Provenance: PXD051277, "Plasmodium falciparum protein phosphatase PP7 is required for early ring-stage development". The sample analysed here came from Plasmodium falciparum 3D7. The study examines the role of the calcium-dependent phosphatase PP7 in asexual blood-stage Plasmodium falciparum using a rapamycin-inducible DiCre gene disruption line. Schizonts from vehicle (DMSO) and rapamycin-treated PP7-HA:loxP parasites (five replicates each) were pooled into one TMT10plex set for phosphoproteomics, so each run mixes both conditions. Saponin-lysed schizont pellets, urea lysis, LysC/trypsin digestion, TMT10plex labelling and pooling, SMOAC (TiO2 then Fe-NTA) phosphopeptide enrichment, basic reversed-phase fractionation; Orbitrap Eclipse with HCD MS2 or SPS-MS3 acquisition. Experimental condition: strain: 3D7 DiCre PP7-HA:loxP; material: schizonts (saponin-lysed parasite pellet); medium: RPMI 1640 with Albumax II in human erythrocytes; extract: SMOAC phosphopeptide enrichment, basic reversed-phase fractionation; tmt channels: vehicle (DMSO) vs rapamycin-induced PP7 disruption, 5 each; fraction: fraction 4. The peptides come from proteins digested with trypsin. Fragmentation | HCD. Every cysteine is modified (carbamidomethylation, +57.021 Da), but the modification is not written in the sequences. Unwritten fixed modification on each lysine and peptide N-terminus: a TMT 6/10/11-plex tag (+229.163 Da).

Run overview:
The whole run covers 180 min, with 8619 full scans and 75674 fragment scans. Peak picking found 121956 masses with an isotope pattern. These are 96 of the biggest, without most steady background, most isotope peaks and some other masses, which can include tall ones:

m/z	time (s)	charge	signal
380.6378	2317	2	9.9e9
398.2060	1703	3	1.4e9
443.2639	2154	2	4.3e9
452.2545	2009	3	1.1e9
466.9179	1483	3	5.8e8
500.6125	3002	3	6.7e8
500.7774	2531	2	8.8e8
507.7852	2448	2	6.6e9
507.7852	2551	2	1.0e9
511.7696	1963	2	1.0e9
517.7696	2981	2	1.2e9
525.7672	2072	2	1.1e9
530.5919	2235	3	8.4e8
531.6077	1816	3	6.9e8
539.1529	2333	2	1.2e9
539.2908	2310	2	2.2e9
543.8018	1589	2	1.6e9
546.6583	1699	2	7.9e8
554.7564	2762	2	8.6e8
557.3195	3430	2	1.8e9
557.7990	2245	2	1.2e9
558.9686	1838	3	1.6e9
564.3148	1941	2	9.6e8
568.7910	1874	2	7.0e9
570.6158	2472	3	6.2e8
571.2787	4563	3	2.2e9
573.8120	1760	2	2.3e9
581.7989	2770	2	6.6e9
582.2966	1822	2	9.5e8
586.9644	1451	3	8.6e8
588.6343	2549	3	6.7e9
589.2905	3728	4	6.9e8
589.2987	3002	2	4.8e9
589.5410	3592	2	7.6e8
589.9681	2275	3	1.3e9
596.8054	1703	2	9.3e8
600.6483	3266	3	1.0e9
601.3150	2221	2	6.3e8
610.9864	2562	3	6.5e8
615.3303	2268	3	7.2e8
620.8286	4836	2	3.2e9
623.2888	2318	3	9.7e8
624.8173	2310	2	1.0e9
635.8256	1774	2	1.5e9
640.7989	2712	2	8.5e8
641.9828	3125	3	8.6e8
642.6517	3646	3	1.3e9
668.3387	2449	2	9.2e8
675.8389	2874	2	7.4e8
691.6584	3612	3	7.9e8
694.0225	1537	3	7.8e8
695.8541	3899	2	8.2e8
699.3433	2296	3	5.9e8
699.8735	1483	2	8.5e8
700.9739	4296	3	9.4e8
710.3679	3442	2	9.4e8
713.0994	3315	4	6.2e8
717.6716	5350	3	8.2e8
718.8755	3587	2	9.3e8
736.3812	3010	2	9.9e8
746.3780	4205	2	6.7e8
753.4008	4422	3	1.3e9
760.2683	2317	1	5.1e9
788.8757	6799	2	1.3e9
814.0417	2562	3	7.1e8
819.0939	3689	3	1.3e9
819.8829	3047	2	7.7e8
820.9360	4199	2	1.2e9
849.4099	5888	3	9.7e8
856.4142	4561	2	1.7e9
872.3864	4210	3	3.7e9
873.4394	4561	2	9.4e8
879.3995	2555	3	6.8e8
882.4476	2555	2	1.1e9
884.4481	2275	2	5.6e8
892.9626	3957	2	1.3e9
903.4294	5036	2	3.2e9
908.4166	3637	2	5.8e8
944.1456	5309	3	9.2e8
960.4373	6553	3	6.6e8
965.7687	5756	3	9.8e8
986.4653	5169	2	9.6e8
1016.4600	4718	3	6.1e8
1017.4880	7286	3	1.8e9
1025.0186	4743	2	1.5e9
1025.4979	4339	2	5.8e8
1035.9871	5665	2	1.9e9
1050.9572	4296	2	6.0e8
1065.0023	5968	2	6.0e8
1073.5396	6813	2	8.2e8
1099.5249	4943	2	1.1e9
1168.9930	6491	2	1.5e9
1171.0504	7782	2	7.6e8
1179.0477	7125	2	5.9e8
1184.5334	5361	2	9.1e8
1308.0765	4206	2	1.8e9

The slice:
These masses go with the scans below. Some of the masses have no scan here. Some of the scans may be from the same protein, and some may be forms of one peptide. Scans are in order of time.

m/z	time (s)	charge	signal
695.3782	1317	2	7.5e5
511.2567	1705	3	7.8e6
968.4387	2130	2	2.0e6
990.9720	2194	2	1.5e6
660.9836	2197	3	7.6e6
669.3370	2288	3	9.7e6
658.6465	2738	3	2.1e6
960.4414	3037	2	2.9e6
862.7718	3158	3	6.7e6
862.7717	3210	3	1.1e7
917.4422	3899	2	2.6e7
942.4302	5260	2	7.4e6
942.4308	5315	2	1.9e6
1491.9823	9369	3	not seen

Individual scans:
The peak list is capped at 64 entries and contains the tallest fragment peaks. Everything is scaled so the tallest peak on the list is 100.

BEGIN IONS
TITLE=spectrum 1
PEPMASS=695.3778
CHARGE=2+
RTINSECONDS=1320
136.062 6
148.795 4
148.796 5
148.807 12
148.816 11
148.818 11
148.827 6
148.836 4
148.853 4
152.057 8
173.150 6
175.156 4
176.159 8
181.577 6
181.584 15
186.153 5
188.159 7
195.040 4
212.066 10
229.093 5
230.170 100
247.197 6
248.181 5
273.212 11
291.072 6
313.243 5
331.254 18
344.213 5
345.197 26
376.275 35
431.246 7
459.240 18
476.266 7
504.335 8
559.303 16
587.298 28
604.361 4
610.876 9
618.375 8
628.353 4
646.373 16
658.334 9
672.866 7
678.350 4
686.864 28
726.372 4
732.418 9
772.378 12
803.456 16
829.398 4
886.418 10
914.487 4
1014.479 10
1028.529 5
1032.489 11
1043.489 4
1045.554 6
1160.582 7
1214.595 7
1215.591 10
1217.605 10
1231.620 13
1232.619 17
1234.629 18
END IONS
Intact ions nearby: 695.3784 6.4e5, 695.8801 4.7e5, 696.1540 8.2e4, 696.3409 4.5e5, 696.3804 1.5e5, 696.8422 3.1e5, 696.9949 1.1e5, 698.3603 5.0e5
Proposed peptides:
- DNQANNQK | 99%
Fragment assignments:
  230.170 cleaved tag
  345.197 b1
  376.275 y1
  431.246 a2
  459.240 b2
  504.335 y2
  559.303 a3
  587.298 b3
  618.375 y3
  658.334 b4
  686.864 precursor-NH3 2+
  732.418 y4
  772.378 b5
  803.456 y5
  886.418 b6
  914.487 y6-NH3
  1014.479 b7
  1028.529 y7-NH3
  1045.554 y7

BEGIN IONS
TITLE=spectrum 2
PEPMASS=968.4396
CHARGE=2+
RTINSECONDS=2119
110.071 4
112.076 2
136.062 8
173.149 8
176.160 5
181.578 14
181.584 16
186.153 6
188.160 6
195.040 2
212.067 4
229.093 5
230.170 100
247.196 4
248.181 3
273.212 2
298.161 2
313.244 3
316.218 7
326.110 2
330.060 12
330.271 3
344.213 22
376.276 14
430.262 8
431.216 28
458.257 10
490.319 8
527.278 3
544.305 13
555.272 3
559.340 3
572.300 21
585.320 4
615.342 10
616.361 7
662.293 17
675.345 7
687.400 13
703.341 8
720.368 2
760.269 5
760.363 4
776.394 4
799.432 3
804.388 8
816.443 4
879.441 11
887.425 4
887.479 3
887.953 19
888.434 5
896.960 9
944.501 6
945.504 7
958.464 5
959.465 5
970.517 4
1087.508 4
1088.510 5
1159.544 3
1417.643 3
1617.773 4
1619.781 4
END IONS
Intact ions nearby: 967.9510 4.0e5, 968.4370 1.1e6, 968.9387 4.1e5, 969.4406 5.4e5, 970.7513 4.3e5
Proposed peptides:
- NNNMTM[+15.9949]AEAGS[+79.9663]NK | 99%
Fragment assignments:
  230.170 cleaved tag
  316.218 a1
  344.213 b1
  376.276 y1
  430.262 a2
  458.257 b2
  490.319 y2
  544.305 a3
  555.272 b3-NH3
  559.340 y3-H3PO4
  572.300 b3
  616.361 y4-H3PO4
  675.345 a4
  687.400 y5-H3PO4
  703.341 b4
  776.394 a5
  804.388 b5
  816.443 y6-H3PO4
  887.425 b6-CH4SO
  887.479 y7-H3PO4
  888.434 b6-CH4SO isotope
  958.464 b7-CH4SO
  959.465 b7-CH4SO isotope
  1087.508 b8-CH4SO
  1088.510 b8-CH4SO isotope

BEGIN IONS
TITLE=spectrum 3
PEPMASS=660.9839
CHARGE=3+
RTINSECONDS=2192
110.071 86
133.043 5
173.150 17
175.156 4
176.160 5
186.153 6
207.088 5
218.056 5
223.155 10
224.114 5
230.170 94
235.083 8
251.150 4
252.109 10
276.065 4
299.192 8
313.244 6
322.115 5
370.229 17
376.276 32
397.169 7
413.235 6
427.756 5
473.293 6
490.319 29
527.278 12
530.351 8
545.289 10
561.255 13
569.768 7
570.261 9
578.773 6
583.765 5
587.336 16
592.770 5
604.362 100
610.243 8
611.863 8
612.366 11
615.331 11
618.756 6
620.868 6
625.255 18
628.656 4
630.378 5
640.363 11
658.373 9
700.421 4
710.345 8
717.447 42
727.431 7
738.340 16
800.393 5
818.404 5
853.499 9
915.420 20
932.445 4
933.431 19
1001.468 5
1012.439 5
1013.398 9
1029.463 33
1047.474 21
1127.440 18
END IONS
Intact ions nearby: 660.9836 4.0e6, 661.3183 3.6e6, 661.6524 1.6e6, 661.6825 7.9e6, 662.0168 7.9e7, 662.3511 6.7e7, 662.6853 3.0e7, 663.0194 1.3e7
Proposed peptides:
- S[+79.9663]NNLCDNHINNK | 99%
Fragment assignments:
  110.071 immonium H
  133.043 immonium C(cam)
  223.155 int(HI-CO)
  224.114 int(NH-CO)
  230.170 cleaved tag
  251.150 int(HI)
  252.109 int(NH)
  276.065 int(CD)
  376.276 y1
  397.169 b1
  413.235 b2-H3PO4
  427.756 y5 2+
  473.293 y2-NH3
  490.319 y2
  527.278 b3-H3PO4
  583.765 b8-H3PO4 2+
  587.336 y3-NH3
  604.362 y3
  625.255 b3
  640.363 b4-H3PO4
  700.421 y4-NH3
  710.345 a4
  717.447 y4
  738.340 b4
  800.393 b5-H3PO4
  915.420 b6-H3PO4
  1013.398 b6
  1029.463 b7-H3PO4
  1127.440 b7

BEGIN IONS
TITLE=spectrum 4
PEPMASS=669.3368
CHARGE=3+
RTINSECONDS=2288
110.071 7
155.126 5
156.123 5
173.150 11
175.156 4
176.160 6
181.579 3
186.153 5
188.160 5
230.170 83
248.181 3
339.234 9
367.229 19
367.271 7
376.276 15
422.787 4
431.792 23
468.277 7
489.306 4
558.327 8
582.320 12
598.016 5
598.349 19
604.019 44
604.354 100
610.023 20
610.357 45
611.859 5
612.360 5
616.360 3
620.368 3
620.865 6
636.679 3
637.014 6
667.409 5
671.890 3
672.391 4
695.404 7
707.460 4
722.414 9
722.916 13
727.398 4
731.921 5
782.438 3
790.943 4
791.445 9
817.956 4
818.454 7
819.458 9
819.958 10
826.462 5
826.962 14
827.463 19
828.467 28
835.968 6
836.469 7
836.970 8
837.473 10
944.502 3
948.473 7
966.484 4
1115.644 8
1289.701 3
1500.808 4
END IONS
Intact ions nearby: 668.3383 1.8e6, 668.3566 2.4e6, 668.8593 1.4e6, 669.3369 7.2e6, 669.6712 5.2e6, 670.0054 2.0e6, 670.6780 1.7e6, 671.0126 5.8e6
Proposed peptides:
- HTNIS[+79.9663]S[+79.9663]DEKK | 99%
Fragment assignments:
  110.071 immonium H
  230.170 cleaved tag
  339.234 a1
  367.229 b1
  367.271 y2 2+
  376.276 y1
  422.787 y3-H2O 2+
  431.792 y3 2+
  468.277 b2
  489.306 y4 2+
  582.320 b3
  636.679 precursor-H3PO4 3+
  637.014 precursor-H3PO4 3+ isotope
  667.409 a4
  695.404 b4

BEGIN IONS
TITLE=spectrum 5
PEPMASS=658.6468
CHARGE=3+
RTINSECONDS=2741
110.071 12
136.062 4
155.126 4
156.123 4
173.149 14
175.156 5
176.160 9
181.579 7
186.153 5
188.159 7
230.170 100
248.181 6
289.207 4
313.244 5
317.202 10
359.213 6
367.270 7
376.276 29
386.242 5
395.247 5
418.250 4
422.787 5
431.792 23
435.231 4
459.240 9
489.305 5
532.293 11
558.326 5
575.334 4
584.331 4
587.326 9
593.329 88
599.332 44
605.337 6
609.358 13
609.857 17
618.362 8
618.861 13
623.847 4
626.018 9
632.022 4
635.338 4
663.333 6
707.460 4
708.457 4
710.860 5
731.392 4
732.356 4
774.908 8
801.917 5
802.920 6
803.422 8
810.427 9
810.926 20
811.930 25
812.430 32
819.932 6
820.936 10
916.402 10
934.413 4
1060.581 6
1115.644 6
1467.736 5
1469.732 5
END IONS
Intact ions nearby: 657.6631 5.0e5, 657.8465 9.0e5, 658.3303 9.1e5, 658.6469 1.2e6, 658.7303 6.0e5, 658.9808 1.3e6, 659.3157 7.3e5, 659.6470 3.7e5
Proposed peptides:
- STNMS[+79.9663]S[+79.9663]DEKK | 90%
Fragment assignments:
  230.170 cleaved tag
  289.207 a1
  317.202 b1
  367.270 y2 2+
  376.276 y1
  418.250 b2
  422.787 y3-H2O 2+
  431.792 y3 2+
  489.305 y4 2+
  532.293 b3
  635.338 a4
  663.333 b4
  732.356 b5-H3PO4

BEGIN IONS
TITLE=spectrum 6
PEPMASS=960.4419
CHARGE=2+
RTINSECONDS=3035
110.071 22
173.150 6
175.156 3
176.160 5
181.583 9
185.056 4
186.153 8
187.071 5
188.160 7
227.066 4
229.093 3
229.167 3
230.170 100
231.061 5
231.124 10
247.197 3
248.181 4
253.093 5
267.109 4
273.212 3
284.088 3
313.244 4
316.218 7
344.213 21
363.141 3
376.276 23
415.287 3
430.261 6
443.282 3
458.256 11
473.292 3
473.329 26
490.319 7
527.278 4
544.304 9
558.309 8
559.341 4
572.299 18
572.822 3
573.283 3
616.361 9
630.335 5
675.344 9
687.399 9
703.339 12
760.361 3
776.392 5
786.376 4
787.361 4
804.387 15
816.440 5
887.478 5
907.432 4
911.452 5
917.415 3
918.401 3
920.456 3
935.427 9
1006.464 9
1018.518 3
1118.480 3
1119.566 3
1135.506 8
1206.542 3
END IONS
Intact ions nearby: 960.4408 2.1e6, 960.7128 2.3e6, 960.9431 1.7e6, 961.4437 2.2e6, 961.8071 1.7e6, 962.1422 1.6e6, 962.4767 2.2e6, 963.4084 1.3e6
Compared with scan 2, this peptide measures about 16.00 Da lighter. The peaks in common include that scan's b1, b2, b3, b4, b5, y1 and y2.
Proposed peptides:
- NNNMTMAEAGS[+79.9663]NK | 99%
Fragment assignments:
  229.093 int(NN)
  230.170 cleaved tag
  316.218 a1
  344.213 b1
  376.276 y1
  430.261 a2
  458.256 b2
  473.292 y2-NH3
  490.319 y2
  544.304 a3
  559.341 y3-H3PO4
  572.299 b3
  616.361 y4-H3PO4
  675.344 a4
  687.399 y5-H3PO4
  703.339 b4
  776.392 a5
  786.376 b5-H2O
  787.361 b5-NH3
  804.387 b5
  816.440 y6-H3PO4
  887.478 y7-H3PO4
  907.432 a6
  911.452 precursor-H3PO4 2+
  917.415 b6-H2O
  918.401 b6-NH3
  935.427 b6
  1006.464 b7
  1018.518 y8-H3PO4
  1118.480 b8-NH3
  1119.566 y9-H3PO4
  1135.506 b8
  1206.542 b9

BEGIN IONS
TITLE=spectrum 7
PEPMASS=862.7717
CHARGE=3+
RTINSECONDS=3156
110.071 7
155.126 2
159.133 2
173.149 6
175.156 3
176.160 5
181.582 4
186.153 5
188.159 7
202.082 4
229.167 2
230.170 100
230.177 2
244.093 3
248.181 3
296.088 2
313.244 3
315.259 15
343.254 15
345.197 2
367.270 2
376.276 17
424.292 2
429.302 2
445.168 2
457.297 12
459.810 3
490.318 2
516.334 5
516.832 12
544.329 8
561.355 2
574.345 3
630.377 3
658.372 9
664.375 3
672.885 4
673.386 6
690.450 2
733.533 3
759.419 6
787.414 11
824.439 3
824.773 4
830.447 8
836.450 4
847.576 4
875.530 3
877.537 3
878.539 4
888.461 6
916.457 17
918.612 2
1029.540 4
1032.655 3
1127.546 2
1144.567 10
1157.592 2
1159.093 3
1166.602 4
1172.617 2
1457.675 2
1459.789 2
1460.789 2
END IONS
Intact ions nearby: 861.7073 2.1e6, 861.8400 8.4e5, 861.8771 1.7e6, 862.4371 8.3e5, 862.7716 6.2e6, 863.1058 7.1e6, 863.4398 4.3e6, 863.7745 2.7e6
Proposed peptides:
- INSNEEIDQS[+79.9663]DNANKK | 99%
Fragment assignments:
  202.082 int(NS)
  230.170 cleaved tag
  244.093 int(NE)
  315.259 a1
  343.254 b1
  367.270 y2 2+
  376.276 y1
  424.292 y3 2+
  429.302 a2
  445.168 int(NSNE)
  457.297 b2
  459.810 y4 2+
  516.334 a3
  516.832 y5 2+
  544.329 b3
  574.345 y6 2+
  630.377 a4
  658.372 b4
  672.885 y8-H3PO4 2+
  673.386 y8-H3PO4 2+ isotope
  733.533 y2
  759.419 a5
  787.414 b5
  847.576 y3
  888.461 a6
  916.457 b6
  918.612 y4
  1029.540 b7
  1032.655 y5
  1127.546 b8-NH3
  1144.567 b8
  1459.789 y9-H3PO4
  1460.789 y9-H3PO4 isotope

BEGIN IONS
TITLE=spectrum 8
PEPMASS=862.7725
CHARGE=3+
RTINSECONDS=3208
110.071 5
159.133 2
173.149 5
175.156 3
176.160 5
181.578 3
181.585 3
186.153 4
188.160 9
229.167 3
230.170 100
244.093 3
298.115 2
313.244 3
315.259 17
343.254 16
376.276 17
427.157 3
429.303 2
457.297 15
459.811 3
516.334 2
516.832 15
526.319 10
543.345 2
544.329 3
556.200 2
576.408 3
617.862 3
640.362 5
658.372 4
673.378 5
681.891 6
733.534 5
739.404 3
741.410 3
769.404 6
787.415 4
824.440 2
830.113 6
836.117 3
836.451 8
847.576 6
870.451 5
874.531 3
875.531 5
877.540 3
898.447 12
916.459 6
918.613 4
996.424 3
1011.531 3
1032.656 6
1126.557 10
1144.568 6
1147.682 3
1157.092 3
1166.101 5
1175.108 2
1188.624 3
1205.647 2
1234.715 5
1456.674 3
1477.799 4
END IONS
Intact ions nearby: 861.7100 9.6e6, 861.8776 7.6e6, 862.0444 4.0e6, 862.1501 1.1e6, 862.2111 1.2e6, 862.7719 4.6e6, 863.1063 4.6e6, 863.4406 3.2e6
The same precursor as scan 7. A modification may sit on another residue here, which would move the fragments between the two sites. The peaks in common include that scan's b2, y1, y2, y3, y4, y4 2+, y5 and y5 2+.
Proposed peptides:
- INS[+79.9663]NEEIDQSDNANKK | 99%
Fragment assignments:
  230.170 cleaved tag
  244.093 int(NE)
  315.259 a1
  343.254 b1
  376.276 y1
  429.303 a2
  457.297 b2
  459.811 y4 2+
  516.832 y5 2+
  526.319 b3-H3PO4
  543.345 int(ANK)
  617.862 y7 2+
  640.362 b4-H3PO4
  673.378 y8-NH3 2+
  681.891 y8 2+
  733.534 y2
  739.404 y9 2+
  769.404 b5-H3PO4
  830.113 precursor-H3PO4 3+
  847.576 y3
  898.447 b6-H3PO4
  918.613 y4
  996.424 b6
  1011.531 b7-H3PO4
  1032.656 y5
  1126.557 b8-H3PO4
  1147.682 y6
  1234.715 y7
  1456.674 b11-H3PO4
  1477.799 y9

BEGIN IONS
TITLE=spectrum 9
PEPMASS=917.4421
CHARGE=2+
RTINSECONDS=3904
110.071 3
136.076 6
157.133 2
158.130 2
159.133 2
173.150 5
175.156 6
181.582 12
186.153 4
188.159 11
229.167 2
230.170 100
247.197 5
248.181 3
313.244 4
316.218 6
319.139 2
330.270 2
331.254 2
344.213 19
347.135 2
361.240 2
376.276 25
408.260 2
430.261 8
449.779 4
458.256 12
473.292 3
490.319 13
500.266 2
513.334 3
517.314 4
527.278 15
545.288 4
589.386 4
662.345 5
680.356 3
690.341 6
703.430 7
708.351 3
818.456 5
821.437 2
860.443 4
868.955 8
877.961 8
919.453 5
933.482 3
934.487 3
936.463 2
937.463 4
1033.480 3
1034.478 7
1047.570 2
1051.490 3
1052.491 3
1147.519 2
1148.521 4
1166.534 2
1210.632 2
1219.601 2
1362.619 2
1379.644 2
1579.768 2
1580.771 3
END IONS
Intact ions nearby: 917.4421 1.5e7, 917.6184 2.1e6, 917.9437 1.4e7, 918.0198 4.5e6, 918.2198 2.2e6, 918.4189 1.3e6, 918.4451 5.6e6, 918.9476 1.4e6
Proposed peptides:
- NNS[+79.9663]YLDDNVNK | 99%
Fragment assignments:
  136.076 immonium Y
  230.170 cleaved tag
  316.218 a1
  344.213 b1
  376.276 y1
  430.261 a2
  458.256 b2
  473.292 y2-NH3
  490.319 y2
  527.278 b3-H3PO4
  589.386 y3
  690.341 b4-H3PO4
  703.430 y4
  818.456 y5
  933.482 y6
  934.487 y6 isotope
  1033.480 b7-H3PO4
  1147.519 b8-H3PO4

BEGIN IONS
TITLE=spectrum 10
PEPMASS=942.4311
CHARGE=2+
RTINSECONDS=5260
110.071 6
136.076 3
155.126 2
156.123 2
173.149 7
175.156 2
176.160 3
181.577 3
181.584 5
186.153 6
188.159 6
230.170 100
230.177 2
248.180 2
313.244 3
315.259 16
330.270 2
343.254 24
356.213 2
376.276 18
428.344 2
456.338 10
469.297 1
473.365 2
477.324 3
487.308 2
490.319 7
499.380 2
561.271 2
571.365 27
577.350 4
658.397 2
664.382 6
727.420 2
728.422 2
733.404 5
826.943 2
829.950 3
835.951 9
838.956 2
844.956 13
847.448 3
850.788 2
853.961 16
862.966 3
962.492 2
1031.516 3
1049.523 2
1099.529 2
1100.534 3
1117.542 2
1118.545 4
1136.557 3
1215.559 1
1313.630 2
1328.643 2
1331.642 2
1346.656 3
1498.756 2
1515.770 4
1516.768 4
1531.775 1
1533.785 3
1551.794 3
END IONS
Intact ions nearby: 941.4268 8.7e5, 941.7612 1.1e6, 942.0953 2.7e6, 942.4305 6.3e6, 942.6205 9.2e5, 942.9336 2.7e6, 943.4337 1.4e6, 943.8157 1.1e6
Proposed peptides:
- LLDSS[+79.9663]NNS[+79.9663]SSNK | 90%
Fragment assignments:
  230.170 cleaved tag
  315.259 a1
  343.254 b1
  376.276 y1
  428.344 a2
  456.338 b2
  490.319 y2
  571.365 b3
  577.350 y3
  658.397 b4
  664.382 y4
  727.420 b5-H3PO4
  733.404 y5-H3PO4
  847.448 y6-H3PO4

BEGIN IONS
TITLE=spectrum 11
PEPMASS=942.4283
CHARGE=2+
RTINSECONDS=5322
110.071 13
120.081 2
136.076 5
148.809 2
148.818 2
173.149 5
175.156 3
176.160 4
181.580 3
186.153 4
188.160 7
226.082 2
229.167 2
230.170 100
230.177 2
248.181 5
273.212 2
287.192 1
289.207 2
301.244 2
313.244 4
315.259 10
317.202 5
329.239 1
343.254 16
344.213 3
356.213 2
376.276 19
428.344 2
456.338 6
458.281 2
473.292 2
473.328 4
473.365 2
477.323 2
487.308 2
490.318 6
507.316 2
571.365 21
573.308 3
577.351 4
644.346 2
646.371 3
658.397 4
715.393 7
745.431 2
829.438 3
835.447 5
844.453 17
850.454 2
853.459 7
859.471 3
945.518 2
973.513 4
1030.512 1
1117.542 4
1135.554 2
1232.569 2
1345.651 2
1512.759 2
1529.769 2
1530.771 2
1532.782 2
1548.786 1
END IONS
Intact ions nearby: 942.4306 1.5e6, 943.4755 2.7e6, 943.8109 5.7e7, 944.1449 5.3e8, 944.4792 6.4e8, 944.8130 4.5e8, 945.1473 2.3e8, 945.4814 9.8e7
Same precursor as scan 10. A modification may sit on another residue here, which would move the fragments between the two sites. Recurring here: scan 10's b1, b2, b3, b4, y1, y2 and y3.
Proposed peptides:
- LLDSSNNS[+79.9663]S[+79.9663]SNK | 98%
Fragment assignments:
  230.170 cleaved tag
  315.259 a1
  343.254 b1
  376.276 y1
  428.344 a2
  456.338 b2
  473.292 y2-NH3
  490.318 y2
  571.365 b3
  577.351 y3
  646.371 y4-H3PO4
  658.397 b4
  745.431 b5
  859.471 b6
  945.518 a7
  973.513 b7

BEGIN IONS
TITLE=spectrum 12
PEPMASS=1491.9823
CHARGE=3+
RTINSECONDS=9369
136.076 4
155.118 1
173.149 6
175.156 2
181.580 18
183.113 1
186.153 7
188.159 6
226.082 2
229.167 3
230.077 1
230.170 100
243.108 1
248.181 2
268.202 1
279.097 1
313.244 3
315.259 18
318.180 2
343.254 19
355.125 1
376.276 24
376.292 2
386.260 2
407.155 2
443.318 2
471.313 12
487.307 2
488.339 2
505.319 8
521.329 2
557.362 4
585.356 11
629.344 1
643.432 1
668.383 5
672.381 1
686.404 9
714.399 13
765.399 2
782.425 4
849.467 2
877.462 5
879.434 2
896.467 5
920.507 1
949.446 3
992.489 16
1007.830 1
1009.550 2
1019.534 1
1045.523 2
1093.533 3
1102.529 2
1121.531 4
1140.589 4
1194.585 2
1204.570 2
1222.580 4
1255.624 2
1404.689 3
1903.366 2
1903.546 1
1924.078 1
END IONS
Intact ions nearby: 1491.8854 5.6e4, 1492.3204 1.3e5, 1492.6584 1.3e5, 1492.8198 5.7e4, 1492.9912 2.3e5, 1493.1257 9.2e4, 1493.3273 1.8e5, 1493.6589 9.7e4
Proposed peptides: no peptide assigned

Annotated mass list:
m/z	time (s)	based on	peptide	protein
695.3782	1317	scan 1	DNQANNQK	Ribosome assembly protein 4, putative (Q8IHQ8)
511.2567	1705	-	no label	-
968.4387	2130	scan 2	NNNMTM[+15.9949]AEAGS[+79.9663]NK	CSTF domain-containing protein, putative (Q8I0W1)
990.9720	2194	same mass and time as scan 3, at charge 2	S[+79.9663]NNLCDNHINNK	CSTF domain-containing protein, putative (Q8I0W1)
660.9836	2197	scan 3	S[+79.9663]NNLCDNHINNK	CSTF domain-containing protein, putative (Q8I0W1)
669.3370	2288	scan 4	HTNIS[+79.9663]S[+79.9663]DEKK	Tyrosine kinase-like protein, putative (O96197)
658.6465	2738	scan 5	STNMS[+79.9663]S[+79.9663]DEKK	Tyrosine kinase-like protein, putative (O96197)
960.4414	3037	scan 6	NNNMTMAEAGS[+79.9663]NK	CSTF domain-containing protein, putative (Q8I0W1)
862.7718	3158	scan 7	INSNEEIDQS[+79.9663]DNANKK	Ribosome assembly protein 4, putative (Q8IHQ8)
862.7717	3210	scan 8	INS[+79.9663]NEEIDQSDNANKK	Ribosome assembly protein 4, putative (Q8IHQ8)
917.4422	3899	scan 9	NNS[+79.9663]YLDDNVNK	Transcription initiation TFIID-like, putative (A0A144A3A5)
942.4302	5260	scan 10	LLDSS[+79.9663]NNS[+79.9663]SSNK	Transcription initiation TFIID-like, putative (A0A144A3A5)
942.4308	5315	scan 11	LLDSSNNS[+79.9663]S[+79.9663]SNK	Transcription initiation TFIID-like, putative (A0A144A3A5)
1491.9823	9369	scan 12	no label	-

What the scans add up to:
- Scans 1, 7 and 8: 2 peptides of Ribosome assembly protein 4, putative (PF3D7_1146000, Q8IHQ8). These scans cover residues 240-255 and 586-593 of its 645 residues.
- Scans 2, 3 and 6: 2 peptides of CSTF domain-containing protein, putative (PF3D7_0933000, Q8I0W1). These scans cover residues 109-120 and 324-336 of its 761 residues.
- Scans 4 and 5: 2 peptides of Tyrosine kinase-like protein, putative (PF3D7_0211700, O96197). These scans cover residues 368-377 and 381-390 of its 1233 residues.
- Scans 9, 10 and 11: 2 peptides of Transcription initiation TFIID-like, putative (PF3D7_1428800.2, A0A144A3A5). These scans cover residues 127-138 and 155-165 of its 368 residues.